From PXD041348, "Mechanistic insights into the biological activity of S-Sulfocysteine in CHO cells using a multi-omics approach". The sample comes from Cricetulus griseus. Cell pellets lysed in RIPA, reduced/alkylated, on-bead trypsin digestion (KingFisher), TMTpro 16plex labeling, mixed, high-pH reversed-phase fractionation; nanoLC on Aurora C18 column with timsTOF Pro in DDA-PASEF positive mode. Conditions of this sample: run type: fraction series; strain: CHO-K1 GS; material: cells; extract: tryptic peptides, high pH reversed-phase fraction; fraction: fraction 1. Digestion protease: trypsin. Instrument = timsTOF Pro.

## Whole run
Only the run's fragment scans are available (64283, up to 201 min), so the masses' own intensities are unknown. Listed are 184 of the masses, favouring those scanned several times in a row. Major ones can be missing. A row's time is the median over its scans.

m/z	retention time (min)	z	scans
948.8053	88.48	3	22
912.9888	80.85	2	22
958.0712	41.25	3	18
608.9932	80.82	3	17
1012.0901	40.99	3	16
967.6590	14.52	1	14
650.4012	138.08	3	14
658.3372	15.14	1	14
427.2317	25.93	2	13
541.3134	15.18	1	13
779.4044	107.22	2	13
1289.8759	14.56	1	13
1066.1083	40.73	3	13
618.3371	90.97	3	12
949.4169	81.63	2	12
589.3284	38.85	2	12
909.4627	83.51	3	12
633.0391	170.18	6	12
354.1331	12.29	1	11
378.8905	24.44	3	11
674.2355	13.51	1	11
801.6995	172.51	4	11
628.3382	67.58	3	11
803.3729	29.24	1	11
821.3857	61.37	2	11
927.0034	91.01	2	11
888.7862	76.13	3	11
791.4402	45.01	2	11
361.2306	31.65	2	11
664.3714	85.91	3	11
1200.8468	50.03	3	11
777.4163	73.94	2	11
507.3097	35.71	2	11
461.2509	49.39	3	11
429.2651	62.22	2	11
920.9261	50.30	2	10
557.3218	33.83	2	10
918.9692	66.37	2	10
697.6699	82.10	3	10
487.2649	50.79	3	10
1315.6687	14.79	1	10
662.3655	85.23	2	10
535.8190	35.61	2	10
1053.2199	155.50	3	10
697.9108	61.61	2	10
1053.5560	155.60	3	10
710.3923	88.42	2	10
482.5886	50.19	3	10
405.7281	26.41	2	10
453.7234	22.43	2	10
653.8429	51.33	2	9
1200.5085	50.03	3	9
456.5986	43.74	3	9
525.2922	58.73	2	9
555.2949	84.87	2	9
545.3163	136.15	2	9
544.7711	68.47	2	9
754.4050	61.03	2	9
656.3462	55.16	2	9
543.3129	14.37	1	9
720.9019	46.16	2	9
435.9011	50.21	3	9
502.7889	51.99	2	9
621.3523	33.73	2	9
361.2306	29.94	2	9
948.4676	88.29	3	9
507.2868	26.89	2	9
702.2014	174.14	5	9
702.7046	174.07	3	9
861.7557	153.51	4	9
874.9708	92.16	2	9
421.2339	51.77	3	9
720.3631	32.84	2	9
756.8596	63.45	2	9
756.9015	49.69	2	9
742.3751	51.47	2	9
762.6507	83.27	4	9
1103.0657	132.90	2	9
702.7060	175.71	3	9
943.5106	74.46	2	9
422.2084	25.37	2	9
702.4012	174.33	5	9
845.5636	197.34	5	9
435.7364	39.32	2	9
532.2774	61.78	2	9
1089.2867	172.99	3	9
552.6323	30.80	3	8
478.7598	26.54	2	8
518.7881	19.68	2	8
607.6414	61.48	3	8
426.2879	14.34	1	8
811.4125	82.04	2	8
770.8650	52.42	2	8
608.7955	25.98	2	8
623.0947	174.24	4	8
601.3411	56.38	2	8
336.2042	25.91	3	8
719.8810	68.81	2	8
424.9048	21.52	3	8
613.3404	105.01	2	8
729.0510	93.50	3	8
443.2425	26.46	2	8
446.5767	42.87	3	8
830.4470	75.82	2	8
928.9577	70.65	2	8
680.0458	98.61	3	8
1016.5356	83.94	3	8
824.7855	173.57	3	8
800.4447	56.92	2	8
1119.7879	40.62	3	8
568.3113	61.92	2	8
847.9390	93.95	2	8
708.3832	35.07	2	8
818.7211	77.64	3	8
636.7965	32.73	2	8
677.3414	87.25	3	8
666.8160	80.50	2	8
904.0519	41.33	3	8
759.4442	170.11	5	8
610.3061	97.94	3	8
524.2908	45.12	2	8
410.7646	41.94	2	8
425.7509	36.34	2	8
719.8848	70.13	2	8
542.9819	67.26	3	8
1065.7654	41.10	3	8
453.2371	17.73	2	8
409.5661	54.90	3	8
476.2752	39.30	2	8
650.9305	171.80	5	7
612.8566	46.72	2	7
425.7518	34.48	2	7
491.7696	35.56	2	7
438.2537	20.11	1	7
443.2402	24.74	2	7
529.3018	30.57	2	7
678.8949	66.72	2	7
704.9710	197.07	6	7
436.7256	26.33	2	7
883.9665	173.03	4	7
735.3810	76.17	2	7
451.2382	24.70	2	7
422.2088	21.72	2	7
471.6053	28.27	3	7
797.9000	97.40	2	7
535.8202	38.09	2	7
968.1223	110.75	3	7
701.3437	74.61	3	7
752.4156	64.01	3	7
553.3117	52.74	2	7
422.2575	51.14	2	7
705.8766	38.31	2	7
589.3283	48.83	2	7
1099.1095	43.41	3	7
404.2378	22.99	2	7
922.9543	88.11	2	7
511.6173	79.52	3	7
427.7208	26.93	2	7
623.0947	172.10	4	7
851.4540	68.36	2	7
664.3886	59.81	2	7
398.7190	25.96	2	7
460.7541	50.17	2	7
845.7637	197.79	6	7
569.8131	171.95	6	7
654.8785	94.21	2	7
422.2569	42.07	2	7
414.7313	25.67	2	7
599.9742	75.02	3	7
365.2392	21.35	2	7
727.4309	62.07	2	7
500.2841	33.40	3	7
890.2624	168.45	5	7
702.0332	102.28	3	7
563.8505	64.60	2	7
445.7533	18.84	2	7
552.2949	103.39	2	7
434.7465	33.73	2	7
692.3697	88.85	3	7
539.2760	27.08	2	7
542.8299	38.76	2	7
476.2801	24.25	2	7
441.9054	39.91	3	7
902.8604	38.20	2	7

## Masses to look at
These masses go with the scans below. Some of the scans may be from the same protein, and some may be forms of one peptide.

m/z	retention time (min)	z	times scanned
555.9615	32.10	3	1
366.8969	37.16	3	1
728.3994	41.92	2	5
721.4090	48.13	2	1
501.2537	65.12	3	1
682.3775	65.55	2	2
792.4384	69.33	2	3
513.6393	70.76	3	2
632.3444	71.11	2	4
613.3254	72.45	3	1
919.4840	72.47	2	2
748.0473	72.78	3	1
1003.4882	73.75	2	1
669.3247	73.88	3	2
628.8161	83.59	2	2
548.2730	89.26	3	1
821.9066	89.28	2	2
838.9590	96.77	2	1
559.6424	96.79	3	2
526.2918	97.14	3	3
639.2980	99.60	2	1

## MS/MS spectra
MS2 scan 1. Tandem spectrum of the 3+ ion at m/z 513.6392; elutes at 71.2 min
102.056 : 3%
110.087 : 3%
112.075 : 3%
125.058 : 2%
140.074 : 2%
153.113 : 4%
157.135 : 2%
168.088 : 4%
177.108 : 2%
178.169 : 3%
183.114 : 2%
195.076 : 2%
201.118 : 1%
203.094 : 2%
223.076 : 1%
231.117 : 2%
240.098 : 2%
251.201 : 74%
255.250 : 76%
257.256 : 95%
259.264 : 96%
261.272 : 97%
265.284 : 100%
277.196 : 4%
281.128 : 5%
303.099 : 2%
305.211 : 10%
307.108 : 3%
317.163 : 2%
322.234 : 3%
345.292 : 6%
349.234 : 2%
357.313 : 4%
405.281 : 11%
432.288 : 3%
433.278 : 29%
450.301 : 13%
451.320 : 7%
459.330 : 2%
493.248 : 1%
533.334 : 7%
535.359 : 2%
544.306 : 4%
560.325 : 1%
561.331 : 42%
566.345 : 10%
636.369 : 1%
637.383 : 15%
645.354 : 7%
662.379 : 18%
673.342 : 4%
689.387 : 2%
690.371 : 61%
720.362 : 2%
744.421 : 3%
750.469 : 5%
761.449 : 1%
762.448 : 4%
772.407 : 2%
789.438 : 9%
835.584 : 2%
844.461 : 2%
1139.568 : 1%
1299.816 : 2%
Best candidate: (tmtpro)-QQEVIADK(tmtpro) - 0.99
From: Cytoplasmic dynein 1 heavy chain 1 (Dync1h1, A0A8C2QIZ6)
Fragment assignments:
mz,ion
102.056,immonium E
405.281,a1
433.278,b1
451.320,y1
533.334,a2
544.306,b2-NH3
561.331,b2
566.345,y2
637.383,y3
662.379,a3
673.342,b3-NH3
690.371,b3
750.469,y4
761.449,a4
772.407,b4-NH3
789.438,b4

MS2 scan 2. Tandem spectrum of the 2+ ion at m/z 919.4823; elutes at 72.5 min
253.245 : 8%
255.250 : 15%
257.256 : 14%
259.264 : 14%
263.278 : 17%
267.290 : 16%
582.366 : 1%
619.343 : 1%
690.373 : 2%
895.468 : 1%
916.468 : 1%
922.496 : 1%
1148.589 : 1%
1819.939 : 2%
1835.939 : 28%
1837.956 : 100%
Best candidate: (tmtpro)-QGEAPEPQDMK(tmtpro) - 0.90
From: Cytoplasmic dynein 1 heavy chain 1 (Dync1h1, A0A8C2QIZ6)
Fragment assignments:
mz,ion
582.366,y2
619.343,b3
690.373,b4
916.468,b6
922.496,y5
1148.589,y7
1837.956,parent

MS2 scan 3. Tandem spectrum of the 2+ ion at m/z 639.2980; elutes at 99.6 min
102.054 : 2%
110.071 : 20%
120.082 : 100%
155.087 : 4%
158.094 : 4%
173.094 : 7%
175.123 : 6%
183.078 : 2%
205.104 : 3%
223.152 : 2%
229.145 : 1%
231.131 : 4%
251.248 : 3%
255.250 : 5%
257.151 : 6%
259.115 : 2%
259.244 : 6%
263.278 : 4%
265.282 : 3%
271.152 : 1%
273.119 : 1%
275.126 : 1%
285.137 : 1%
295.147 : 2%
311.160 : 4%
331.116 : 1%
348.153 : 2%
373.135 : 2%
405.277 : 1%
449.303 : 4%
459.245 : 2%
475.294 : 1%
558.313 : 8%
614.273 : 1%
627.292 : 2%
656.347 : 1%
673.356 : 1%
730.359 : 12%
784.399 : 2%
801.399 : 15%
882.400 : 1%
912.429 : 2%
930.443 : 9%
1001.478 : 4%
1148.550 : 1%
Best candidate: (ac)-SFAEAGDVFHR - 0.99
From: Serine/threonine-protein phosphatase CPPED1 (Cpped1, A0A3L7HBF4)
Fragment assignments:
mz,ion
102.054,a1
110.071,immonium H
120.082,immonium F
158.094,y1-NH3
295.147,y2-NH3
348.153,b3
373.135,EAGD internal
459.245,y3
558.313,y4
730.359,y6
801.399,y7
912.429,y8-H2O
930.443,y8
1001.478,y9
1148.550,y10

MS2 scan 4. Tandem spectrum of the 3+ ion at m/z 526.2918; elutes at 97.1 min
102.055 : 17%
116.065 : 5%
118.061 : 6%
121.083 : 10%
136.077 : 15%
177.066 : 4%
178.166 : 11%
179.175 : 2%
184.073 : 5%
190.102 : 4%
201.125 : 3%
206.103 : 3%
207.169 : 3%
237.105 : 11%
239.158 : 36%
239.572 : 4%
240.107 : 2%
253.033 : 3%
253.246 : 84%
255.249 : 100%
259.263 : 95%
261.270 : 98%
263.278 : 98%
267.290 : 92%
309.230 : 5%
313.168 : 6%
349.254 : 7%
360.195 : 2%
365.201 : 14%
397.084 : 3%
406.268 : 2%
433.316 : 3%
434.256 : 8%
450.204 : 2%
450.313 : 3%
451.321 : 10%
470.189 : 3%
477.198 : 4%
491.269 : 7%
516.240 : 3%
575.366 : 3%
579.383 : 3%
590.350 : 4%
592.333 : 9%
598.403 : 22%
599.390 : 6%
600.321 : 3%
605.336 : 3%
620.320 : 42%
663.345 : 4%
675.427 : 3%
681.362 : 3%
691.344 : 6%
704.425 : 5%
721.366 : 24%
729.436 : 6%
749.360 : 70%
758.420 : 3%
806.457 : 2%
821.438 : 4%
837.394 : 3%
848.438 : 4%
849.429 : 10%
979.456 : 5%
Best candidate: (tmtpro)-EGEEVMFK(tmtpro) - 0.99
From: Cytoplasmic dynein 1 heavy chain 1 (Dync1h1, A0A8C2QIZ6)
Fragment assignments:
mz,ion
102.055,immonium E
406.268,a1
434.256,b1
451.321,y1
491.269,b2
592.333,a3
620.320,b3
721.366,a4
729.436,y3
749.360,b4
848.438,b5
979.456,b6

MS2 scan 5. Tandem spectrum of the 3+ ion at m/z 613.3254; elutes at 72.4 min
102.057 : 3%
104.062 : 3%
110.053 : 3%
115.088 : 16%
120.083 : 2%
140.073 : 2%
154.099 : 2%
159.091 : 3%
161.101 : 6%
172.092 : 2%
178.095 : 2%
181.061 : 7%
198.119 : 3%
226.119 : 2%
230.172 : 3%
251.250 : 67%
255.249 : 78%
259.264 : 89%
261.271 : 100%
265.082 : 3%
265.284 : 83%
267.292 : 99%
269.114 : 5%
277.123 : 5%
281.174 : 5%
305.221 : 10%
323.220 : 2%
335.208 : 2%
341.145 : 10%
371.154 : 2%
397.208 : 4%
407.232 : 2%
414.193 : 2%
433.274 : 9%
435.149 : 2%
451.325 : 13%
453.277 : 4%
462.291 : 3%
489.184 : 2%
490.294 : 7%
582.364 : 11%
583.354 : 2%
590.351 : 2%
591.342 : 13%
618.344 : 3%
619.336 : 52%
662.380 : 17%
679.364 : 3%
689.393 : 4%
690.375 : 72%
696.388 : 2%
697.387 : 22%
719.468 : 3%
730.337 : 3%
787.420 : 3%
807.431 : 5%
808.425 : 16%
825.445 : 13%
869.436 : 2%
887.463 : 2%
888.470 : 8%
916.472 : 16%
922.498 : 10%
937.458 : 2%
The same neutral mass as scan 2, at another charge and at about the same time. Recurring here: scan 2's b3, b4, b6, y2 and y5.
Best candidate: (tmtpro)-QGEAPEPQDMK(tmtpro) - 0.99
From: Cytoplasmic dynein 1 heavy chain 1 (Dync1h1, A0A8C2QIZ6)
Fragment assignments:
mz,ion
341.145,PQD internal
433.274,b1
451.325,y1
490.294,b2
582.364,y2
591.342,a3
619.336,b3
662.380,a4
690.375,b4
697.387,y3
787.420,b5
807.431,y4-H2O
808.425,y4-NH3
825.445,y4
888.470,a6
916.472,b6
922.498,y5

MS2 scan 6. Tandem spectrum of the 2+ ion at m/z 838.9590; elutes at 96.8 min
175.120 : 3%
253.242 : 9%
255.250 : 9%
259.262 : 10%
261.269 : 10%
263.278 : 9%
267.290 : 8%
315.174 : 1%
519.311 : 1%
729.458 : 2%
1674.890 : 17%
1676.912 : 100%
Best candidate: (tmtpro)-VDAGGEDVILQTR - 0.90
From: Ubiquitin-like-conjugating enzyme ATG3 (Atg3, G3H088)
Fragment assignments:
mz,ion
175.120,y1
519.311,b2
729.458,y6
1676.912,parent

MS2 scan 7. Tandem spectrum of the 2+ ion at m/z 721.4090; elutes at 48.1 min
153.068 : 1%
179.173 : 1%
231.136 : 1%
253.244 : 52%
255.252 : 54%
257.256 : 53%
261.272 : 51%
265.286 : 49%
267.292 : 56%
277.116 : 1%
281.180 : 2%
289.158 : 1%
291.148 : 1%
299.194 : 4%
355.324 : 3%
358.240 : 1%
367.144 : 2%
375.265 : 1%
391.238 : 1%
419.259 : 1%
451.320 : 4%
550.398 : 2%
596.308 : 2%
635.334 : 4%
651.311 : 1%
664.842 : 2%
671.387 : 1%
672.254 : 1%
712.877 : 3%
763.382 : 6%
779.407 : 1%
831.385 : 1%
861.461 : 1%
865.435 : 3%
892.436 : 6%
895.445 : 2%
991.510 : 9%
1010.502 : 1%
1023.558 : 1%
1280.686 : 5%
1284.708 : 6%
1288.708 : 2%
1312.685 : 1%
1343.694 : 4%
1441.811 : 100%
Best candidate: (tmtpro)-NSEQEVK(tmtpro) - 0.90
From: Ral GTPase-activating protein subunit beta (Ralgapb, A0A9J7G5Q4)
Fragment assignments:
mz,ion
419.259,b1
451.320,y1
550.398,y2
635.334,b3
763.382,b4
892.436,b5
991.510,b6
1023.558,y6
1441.811,parent

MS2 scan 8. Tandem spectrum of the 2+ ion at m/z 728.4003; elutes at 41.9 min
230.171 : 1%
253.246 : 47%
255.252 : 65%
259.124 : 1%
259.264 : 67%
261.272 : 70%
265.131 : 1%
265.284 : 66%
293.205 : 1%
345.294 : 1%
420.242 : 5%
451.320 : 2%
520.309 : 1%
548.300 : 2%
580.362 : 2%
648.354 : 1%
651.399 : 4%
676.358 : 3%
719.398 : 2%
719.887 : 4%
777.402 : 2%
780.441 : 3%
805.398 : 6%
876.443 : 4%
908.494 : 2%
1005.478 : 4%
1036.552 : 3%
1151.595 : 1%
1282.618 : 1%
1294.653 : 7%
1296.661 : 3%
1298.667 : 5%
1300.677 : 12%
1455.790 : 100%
Best candidate: (tmtpro)-DQQEAEK(tmtpro) - 0.90
From: Cytoplasmic dynein 1 heavy chain 1 (Dync1h1, A0A8C2QIZ6)
Fragment assignments:
mz,ion
420.242,b1
451.320,y1
520.309,a2
548.300,b2
580.362,y2
651.399,y3
676.358,b3
719.398,parent-H2O²⁺
719.887,parent-NH3²⁺
777.402,a4
780.441,y4
805.398,b4
876.443,b5
908.494,y5
1005.478,b6
1036.552,y6
1455.790,parent

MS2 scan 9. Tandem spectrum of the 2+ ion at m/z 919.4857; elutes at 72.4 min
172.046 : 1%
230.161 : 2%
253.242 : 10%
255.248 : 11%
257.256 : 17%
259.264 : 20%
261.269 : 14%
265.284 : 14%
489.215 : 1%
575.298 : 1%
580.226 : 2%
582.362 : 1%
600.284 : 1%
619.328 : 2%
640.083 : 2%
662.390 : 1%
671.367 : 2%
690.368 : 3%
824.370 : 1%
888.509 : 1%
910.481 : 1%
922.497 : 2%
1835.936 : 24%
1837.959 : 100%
Same neutral mass as scan 5, in a different charge state and at about the same time. Recurring here: scan 5's b3, b4, y2 and y5.
Best candidate: (tmtpro)-QGEAPEPQDMK(tmtpro) - 0.70 or another sequence or form - 0.30
From: Cytoplasmic dynein 1 heavy chain 1 (Dync1h1, A0A8C2QIZ6), if the peptide is right
Fragment assignments:
mz,ion
582.362,y2
619.328,b3
690.368,b4
910.481,parent-H2O²⁺
922.497,y5
1837.959,parent

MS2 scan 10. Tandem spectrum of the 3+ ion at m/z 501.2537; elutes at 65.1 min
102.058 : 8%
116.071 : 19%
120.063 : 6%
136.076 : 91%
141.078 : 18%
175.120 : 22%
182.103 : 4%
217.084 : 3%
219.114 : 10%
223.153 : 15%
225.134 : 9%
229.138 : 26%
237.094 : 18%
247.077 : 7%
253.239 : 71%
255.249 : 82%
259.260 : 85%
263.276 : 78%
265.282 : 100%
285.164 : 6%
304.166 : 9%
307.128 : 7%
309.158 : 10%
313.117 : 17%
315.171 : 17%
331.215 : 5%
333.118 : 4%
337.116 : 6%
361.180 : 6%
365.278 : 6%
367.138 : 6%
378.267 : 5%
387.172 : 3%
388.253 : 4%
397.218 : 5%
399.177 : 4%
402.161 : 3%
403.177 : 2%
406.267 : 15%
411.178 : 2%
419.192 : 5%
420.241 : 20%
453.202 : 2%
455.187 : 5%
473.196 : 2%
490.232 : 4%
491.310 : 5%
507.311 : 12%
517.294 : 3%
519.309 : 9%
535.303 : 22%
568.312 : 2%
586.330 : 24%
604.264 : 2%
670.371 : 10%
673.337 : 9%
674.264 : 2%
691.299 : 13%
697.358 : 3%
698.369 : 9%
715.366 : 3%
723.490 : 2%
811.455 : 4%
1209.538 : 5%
Best candidate: (tmtpro)-TEYLSNADER - 0.99
From: Cytoplasmic dynein 1 heavy chain 1 (Dync1h1, A0A8C2QIZ6)
Fragment assignments:
mz,ion
136.076,immonium Y
175.120,y1
304.166,y2
378.267,a1
402.161,y3-NH3
406.267,b1
419.192,y3
473.196,y4-NH3
490.232,y4
507.311,a2
517.294,b2-H2O
535.303,b2
604.264,y5
670.371,a3
674.264,y6-NH3
691.299,y6
698.369,b3
811.455,b4

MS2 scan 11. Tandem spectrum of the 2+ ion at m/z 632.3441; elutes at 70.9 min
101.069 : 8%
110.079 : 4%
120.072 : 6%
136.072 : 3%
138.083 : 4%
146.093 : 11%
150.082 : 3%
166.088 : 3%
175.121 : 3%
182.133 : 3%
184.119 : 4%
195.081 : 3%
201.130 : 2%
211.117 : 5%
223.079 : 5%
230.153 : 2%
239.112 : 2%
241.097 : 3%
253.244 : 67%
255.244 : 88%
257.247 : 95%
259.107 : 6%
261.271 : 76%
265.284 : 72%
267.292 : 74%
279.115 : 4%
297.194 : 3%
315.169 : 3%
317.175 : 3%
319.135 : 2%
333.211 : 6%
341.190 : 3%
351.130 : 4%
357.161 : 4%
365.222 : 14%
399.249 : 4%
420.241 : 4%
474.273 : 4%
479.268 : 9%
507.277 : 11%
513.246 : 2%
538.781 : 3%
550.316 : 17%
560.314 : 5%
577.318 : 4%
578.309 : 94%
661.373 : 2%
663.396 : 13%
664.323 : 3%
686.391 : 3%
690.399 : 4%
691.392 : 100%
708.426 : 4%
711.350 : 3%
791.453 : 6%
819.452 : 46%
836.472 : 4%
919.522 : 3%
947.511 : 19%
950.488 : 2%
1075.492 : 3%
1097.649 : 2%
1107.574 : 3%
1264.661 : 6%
Best candidate: (tmtpro)-DSAIQQQVA - 0.95
From: Cytoplasmic dynein 1 heavy chain 1 (Dync1h1, A0A8C2QIZ6)
Fragment assignments:
mz,ion
420.241,b1
507.277,b2
550.316,a3
578.309,b3
663.396,a4
686.391,y6
691.392,b4
791.453,a5
819.452,b5
919.522,a6
947.511,b6

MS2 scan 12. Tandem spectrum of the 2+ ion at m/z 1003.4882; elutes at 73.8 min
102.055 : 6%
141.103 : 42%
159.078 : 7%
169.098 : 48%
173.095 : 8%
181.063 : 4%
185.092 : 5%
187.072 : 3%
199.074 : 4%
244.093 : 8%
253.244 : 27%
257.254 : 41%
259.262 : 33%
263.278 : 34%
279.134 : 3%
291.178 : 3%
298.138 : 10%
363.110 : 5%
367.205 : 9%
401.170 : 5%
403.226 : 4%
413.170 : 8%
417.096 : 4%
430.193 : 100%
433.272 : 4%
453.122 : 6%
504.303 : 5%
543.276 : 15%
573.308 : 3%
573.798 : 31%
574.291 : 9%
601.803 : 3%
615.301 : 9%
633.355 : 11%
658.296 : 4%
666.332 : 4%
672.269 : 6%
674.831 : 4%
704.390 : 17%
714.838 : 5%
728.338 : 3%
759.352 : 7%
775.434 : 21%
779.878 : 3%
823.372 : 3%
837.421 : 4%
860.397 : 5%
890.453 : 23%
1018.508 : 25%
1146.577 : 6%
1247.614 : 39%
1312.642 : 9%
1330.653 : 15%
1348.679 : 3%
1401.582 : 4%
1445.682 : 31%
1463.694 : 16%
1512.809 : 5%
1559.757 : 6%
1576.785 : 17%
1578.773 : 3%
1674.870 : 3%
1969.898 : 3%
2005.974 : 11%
Best candidate: (tmtpro)-QAEAADQQTTDLPAEN - 0.99
From: High mobility group nucleosomal binding domain 1 (LOC100754560, A0A8C2LL87)
Fragment assignments:
mz,ion
102.055,immonium E
141.103,PA-CO internal
159.078,AD-CO internal
169.098,PA internal
187.072,AD internal
244.093,y2-H2O
298.138,PAE internal
413.170,y4-NH3
430.193,y4
433.272,b1
504.303,b2
543.276,y5
633.355,b3
658.296,y6
704.390,b4
759.352,y7
775.434,b5
860.397,y8
890.453,b6
1018.508,b7
1146.577,b8
1247.614,b9
1330.653,b10-H2O
1348.679,b10
1445.682,b11-H2O
1463.694,b11
1559.757,b12-NH3
1576.785,b12
2005.974,parent

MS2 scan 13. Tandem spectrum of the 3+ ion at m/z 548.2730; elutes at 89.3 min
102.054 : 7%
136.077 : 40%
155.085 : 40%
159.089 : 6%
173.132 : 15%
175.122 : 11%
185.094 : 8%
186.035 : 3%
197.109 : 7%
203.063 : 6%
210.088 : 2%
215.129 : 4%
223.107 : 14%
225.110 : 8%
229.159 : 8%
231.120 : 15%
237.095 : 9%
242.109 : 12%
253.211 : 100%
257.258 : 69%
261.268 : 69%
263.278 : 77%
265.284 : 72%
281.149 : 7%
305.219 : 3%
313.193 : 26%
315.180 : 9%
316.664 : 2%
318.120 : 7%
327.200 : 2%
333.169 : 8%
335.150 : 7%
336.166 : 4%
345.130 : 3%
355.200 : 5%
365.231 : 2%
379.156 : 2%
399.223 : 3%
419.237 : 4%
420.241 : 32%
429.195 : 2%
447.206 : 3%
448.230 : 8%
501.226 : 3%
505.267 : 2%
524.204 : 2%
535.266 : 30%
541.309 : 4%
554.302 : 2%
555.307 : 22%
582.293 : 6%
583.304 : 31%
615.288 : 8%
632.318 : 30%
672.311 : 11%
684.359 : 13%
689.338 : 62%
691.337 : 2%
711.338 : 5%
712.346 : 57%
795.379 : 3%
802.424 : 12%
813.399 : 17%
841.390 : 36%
Best candidate: (tmtpro)-DYEEIGPSIC(cam)R - 0.99
From: Actin-related protein 3 (Actr3, G3GZE6)
Fragment assignments:
mz,ion
102.054,immonium E
136.077,immonium Y
316.664,y5²⁺
318.120,y2-NH3
335.150,y2
336.166,y6-H2O²⁺
355.200,IGPS internal
420.241,b1
429.195,EEIG internal
448.230,y3
535.266,y4
555.307,a2
583.304,b2
615.288,y5-NH3
632.318,y5
672.311,y6-NH3
684.359,a3
689.338,y6
712.346,b3
802.424,y7
813.399,a4
841.390,b4

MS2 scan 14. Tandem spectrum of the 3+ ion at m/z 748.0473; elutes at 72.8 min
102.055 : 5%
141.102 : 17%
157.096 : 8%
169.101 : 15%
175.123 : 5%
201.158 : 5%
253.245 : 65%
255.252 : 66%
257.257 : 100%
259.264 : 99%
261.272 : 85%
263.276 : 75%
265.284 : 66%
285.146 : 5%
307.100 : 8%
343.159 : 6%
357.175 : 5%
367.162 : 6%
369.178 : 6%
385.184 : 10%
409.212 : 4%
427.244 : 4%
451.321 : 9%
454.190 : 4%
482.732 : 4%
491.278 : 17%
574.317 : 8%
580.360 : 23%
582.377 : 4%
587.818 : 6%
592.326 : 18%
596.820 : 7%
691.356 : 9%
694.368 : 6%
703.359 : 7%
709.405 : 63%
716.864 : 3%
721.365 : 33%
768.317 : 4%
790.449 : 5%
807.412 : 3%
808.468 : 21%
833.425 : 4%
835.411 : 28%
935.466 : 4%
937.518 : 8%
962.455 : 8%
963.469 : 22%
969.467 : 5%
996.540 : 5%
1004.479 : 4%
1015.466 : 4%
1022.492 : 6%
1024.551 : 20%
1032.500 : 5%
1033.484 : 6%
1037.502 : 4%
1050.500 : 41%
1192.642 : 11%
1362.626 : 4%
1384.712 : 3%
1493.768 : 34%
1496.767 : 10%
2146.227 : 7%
Best candidate: (tmtpro)-GETENQSPASEVEEK(tmtpro) - 0.99
From: High mobility group nucleosomal binding domain 1 (LOC100754560, A0A8C2LL87)
Fragment assignments:
mz,ion
102.055,immonium E
343.159,SPAS internal
451.321,y1
491.278,b2
574.317,b3-H2O
580.360,y2
587.818,y8-H2O²⁺
592.326,b3
596.820,y8²⁺
703.359,b4-H2O
709.405,y3
721.365,b4
790.449,y4-H2O
807.412,a5
808.468,y4
835.411,b5
937.518,y5
963.469,b6
1024.551,y6
1032.500,b7-H2O
1033.484,b7-NH3
1050.500,b7
1192.642,y8

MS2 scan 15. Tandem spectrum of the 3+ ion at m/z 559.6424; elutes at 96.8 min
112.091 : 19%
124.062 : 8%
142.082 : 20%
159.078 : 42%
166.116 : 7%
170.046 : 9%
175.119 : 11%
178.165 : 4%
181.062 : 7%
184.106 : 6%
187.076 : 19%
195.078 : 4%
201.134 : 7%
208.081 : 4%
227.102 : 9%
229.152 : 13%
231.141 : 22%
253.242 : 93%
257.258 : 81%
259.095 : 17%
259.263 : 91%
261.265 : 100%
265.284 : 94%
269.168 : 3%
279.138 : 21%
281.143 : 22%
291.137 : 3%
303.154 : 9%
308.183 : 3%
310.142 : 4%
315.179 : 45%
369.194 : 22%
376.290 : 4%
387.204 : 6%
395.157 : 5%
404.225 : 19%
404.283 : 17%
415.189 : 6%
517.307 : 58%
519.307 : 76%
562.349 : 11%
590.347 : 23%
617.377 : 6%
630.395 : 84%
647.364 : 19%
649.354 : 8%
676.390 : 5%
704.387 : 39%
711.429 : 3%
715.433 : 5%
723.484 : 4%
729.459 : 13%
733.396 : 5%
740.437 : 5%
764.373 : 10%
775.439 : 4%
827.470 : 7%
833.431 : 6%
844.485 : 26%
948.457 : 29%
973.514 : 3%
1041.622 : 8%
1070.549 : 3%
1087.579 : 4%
Same neutral mass as scan 6, at another charge and at about the same time. Shared peaks include that scan's b2, y1 and y6.
Best candidate: (tmtpro)-VDAGGEDVILQTR - 0.99
From: Ubiquitin-like-conjugating enzyme ATG3 (Atg3, G3H088)
Fragment assignments:
mz,ion
175.119,y1
376.290,a1
387.204,y3-NH3
404.225,y3
404.283,b1
517.307,y4
519.307,b2
562.349,a3
590.347,b3
630.395,y5
647.364,b4
676.390,a5
704.387,b5
729.459,y6
827.470,y7-NH3
833.431,b6
844.485,y7
948.457,b7
973.514,y8
1070.549,y10-NH3
1087.579,y10

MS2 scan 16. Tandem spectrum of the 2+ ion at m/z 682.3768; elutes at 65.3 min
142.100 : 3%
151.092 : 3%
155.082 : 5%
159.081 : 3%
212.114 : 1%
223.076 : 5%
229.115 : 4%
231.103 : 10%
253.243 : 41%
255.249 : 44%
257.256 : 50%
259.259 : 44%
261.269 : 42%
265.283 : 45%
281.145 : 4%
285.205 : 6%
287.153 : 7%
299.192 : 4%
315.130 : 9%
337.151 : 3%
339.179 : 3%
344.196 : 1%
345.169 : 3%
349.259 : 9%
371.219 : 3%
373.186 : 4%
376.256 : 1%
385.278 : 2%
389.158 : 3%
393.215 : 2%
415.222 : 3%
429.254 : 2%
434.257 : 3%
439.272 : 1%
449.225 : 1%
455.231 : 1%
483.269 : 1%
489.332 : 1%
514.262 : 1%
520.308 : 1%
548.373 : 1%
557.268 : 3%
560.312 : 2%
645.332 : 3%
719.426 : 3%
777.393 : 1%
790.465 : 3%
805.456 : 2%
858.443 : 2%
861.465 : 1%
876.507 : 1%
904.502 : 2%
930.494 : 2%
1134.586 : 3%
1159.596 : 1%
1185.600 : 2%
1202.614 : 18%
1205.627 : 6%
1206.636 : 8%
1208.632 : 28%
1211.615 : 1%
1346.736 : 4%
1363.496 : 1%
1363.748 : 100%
Best candidate: (tmtpro)-AITEANVADR - 0.90
From: Alpha-mannosidase (Man2a2, G3IG18)
Fragment assignments:
mz,ion
376.256,b1
489.332,b2
557.268,y5-NH3
645.332,y6
719.426,b4
790.465,b5
876.507,a6
904.502,b6
1363.748,parent

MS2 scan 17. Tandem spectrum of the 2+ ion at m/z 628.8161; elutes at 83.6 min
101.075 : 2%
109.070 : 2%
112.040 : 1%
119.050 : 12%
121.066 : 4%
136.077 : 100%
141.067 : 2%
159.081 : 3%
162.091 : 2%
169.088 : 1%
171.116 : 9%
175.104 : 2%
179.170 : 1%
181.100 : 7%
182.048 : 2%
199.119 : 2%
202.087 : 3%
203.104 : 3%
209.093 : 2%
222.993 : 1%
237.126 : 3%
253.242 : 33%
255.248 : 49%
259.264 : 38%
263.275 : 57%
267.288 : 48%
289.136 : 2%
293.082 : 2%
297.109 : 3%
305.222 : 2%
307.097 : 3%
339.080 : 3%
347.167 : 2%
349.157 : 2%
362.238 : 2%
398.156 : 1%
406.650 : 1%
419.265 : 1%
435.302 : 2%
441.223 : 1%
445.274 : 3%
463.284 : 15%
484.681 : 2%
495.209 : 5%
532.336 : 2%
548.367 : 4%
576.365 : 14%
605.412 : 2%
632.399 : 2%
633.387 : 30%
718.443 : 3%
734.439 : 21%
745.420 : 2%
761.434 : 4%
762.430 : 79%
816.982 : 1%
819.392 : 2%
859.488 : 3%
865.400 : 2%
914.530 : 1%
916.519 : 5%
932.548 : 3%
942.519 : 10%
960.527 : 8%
Best candidate: (tmtpro)-GTLGEPTYD - 0.99
From: Cytoplasmic dynein 1 heavy chain 1 (Dync1h1, A0A8C2QIZ6)
Fragment assignments:
mz,ion
136.077,immonium Y
297.109,y2
362.238,b1
398.156,y3
445.274,b2-H2O
463.284,b2
495.209,y4
548.367,a3
576.365,b3
633.387,b4
734.439,a5
762.430,b5
859.488,b6
942.519,b7-H2O
960.527,b7

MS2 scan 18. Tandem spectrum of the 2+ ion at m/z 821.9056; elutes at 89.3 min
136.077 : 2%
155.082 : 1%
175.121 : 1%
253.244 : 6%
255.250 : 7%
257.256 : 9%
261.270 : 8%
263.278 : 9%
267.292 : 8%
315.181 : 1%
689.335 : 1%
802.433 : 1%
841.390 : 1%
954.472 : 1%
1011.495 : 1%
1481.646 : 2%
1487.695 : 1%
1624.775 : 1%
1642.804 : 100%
Same neutral mass as scan 13, at another charge and at about the same time. Recurring here: scan 13's b4, y6 and y7.
Best candidate: (tmtpro)-DYEEIGPSIC(cam)R - 0.90
From: Actin-related protein 3 (Actr3, G3GZE6)
Fragment assignments:
mz,ion
136.077,immonium Y
175.121,y1
689.335,y6
802.433,y7
841.390,b4
954.472,b5
1011.495,b6
1642.804,parent

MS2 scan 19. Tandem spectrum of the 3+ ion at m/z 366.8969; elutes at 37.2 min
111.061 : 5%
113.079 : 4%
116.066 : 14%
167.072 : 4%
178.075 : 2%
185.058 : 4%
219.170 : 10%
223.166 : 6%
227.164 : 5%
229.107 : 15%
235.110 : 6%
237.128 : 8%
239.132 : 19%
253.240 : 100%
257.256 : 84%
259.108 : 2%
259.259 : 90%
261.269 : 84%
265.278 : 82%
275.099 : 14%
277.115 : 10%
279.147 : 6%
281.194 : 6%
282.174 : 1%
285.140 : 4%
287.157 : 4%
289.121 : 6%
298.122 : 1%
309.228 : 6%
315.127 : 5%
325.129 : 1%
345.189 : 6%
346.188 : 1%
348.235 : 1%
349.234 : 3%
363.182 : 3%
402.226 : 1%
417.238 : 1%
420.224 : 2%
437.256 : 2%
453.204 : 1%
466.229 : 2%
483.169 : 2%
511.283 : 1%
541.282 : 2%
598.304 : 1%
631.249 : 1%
Best candidate: no peptide assigned

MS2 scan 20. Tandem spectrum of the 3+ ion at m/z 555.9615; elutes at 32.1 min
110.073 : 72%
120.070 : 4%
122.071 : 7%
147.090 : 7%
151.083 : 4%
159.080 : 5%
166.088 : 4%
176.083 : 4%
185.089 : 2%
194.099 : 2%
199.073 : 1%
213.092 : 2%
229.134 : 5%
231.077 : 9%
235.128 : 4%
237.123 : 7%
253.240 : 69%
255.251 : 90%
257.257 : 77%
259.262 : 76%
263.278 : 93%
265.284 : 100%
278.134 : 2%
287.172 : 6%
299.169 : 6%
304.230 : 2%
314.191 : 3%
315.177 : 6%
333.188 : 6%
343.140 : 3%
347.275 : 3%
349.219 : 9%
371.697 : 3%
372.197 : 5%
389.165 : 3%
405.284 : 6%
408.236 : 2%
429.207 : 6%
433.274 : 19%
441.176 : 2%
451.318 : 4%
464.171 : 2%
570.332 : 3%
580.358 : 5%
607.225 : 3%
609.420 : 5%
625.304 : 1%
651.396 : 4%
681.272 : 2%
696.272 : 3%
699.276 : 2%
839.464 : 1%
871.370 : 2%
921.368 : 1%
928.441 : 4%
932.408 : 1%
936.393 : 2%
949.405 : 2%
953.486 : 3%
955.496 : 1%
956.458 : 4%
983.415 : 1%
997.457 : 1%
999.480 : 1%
Best candidate: (tmtpro)-QHGDDASAEK(tmtpro) - 0.99
From: Kinase (Ip6k1, A0A3L7HQS3)
Fragment assignments:
mz,ion
110.073,immonium H
371.697,b4²⁺
405.284,a1
429.207,b5²⁺
433.274,b1
451.318,y1
570.332,b2
580.358,y2
651.396,y3
928.441,b6
997.457,b7-H2O

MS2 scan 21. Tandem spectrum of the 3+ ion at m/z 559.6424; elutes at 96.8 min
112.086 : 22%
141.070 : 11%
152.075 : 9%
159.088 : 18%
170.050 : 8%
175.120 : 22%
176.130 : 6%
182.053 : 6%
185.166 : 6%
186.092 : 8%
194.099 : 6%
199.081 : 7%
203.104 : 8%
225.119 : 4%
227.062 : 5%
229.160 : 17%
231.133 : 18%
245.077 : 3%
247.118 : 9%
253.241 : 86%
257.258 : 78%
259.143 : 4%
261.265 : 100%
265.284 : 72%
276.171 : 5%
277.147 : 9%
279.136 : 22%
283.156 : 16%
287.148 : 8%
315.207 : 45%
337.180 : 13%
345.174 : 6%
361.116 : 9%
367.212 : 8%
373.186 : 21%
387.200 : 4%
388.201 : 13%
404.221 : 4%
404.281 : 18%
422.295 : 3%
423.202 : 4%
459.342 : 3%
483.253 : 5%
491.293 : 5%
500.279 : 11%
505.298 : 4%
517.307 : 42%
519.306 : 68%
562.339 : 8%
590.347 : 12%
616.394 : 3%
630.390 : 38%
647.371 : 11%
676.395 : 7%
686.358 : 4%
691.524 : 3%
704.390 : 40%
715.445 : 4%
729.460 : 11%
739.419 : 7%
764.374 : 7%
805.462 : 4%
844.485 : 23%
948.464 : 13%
Same precursor as scan 15 and at about the same time. The peaks in common include scan 15's b5, b7, y1, y3, y4, y5, y6 and y7.
Best candidate: (tmtpro)-VDAGGEDVILQTR - 0.99
From: Ubiquitin-like-conjugating enzyme ATG3 (Atg3, G3H088)
Fragment assignments:
mz,ion
112.086,immonium R-NH3
175.120,y1
259.143,y2-NH3
276.171,y2
387.200,y3-NH3
404.221,y3
404.281,b1
500.279,y4-NH3
517.307,y4
519.306,b2
590.347,b3
630.390,y5
647.371,b4
676.395,a5
704.390,b5
729.460,y6
844.485,y7
948.464,b7

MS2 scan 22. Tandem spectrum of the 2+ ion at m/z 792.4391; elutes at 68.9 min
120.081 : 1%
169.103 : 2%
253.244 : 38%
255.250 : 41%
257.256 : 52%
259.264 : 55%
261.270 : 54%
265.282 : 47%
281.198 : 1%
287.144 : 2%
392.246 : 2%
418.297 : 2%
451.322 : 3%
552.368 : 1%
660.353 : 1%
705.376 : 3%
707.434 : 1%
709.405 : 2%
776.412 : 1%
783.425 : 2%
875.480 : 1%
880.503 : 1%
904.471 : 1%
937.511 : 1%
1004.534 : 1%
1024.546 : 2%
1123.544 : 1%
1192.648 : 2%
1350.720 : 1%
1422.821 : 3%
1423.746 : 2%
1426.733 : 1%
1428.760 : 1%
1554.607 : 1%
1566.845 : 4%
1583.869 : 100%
Against scan 14, the neutral mass is about 658.26 Da lighter. The peaks in common include that scan's y1, y3, y5, y6 and y8. Shifted by that mass: that scan's b7 to 392.246 (b1 here).
Best candidate: (tmtpro)-SPASEVEEK(tmtpro) - 0.90
From: High mobility group nucleosomal binding domain 1 (LOC100754560, A0A8C2LL87)
Fragment assignments:
mz,ion
392.246,b1
451.322,y1
709.405,y3
776.412,b5
783.425,parent-H2O²⁺
875.480,b6
937.511,y5
1004.534,b7
1024.546,y6
1192.648,y8
1583.869,parent

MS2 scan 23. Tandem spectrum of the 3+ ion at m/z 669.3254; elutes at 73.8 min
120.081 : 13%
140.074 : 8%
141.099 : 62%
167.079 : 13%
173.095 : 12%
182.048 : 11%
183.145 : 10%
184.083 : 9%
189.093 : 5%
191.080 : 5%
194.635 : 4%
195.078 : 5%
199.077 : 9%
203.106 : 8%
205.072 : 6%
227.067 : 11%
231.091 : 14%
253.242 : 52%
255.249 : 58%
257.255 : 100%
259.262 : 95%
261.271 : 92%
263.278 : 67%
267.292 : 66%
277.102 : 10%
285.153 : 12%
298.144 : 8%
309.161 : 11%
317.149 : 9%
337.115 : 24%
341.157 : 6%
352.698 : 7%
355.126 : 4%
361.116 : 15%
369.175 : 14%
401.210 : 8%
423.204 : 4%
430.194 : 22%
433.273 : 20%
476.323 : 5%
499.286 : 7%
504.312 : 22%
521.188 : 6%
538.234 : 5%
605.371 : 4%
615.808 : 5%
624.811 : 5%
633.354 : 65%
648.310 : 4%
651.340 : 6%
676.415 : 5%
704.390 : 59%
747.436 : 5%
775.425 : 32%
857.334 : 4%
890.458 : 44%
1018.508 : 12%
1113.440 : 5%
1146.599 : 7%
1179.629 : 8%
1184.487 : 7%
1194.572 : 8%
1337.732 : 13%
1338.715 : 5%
The same neutral mass as scan 12, in a different charge state and at about the same time. Shared peaks include scan 12's b1, b2, b3, b4, b5, b6, b7 and y4.
Best candidate: (tmtpro)-QAEAADQQTTDLPAEN - 0.99
From: High mobility group nucleosomal binding domain 1 (LOC100754560, A0A8C2LL87)
Fragment assignments:
mz,ion
430.194,y4
433.273,b1
504.312,b2
633.354,b3
704.390,b4
747.436,a5
775.425,b5
890.458,b6
1018.508,b7

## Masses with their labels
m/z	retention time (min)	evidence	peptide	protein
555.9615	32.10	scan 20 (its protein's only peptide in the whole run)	(tmtpro)-QHGDDASAEK(tmtpro)	Ip6k1 (rests on one peptide)
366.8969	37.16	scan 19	unknown	-
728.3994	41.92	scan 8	(tmtpro)-DQQEAEK(tmtpro)	Dync1h1
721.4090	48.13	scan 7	(tmtpro)-NSEQEVK(tmtpro)	Ralgapb
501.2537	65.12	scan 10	(tmtpro)-TEYLSNADER	Dync1h1
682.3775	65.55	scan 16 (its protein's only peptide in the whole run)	(tmtpro)-AITEANVADR	Man2a2 (rests on one peptide)
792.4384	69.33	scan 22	(tmtpro)-SPASEVEEK(tmtpro)	High mobility group nucleosomal binding domain 1 (A0A8C2LL87)
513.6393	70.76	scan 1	(tmtpro)-QQEVIADK(tmtpro)	Dync1h1
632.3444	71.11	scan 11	(tmtpro)-DSAIQQQVA	Dync1h1
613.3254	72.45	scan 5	(tmtpro)-QGEAPEPQDMK(tmtpro)	Dync1h1
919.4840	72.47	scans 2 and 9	(tmtpro)-QGEAPEPQDMK(tmtpro)	Dync1h1
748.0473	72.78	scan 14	(tmtpro)-GETENQSPASEVEEK(tmtpro)	High mobility group nucleosomal binding domain 1 (A0A8C2LL87)
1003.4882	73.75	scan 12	(tmtpro)-QAEAADQQTTDLPAEN	High mobility group nucleosomal binding domain 1 (A0A8C2LL87)
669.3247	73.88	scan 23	(tmtpro)-QAEAADQQTTDLPAEN	High mobility group nucleosomal binding domain 1 (A0A8C2LL87)
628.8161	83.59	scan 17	(tmtpro)-GTLGEPTYD	Dync1h1
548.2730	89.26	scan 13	(tmtpro)-DYEEIGPSIC(cam)R	Actr3
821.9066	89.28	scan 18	(tmtpro)-DYEEIGPSIC(cam)R	Actr3
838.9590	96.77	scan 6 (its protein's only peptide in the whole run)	(tmtpro)-VDAGGEDVILQTR	Atg3 (rests on one peptide)
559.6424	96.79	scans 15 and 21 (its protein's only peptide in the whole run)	(tmtpro)-VDAGGEDVILQTR	Atg3 (rests on one peptide)
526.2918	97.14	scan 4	(tmtpro)-EGEEVMFK(tmtpro)	Dync1h1
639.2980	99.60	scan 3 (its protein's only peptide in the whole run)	(ac)-SFAEAGDVFHR	Cpped1 (rests on one peptide)

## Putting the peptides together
- Scans 1, 2, 4, 5, 8, 10, 11 and 17: 7 peptides of Cytoplasmic dynein 1 heavy chain 1 (Dync1h1, A0A8C2QIZ6). These scans cover residues 500-510, 1233-1241, 1684-1691, 3250-3256, 3271-3278, 3554-3563 and 3898-3906 of its 4650 residues. Scan 9 may belong here too.
- Scans 12, 14, 22 and 23: 3 peptides of High mobility group nucleosomal binding domain 1 (LOC100754560, A0A8C2LL87). These scans cover residues 62-92 of its 97 residues.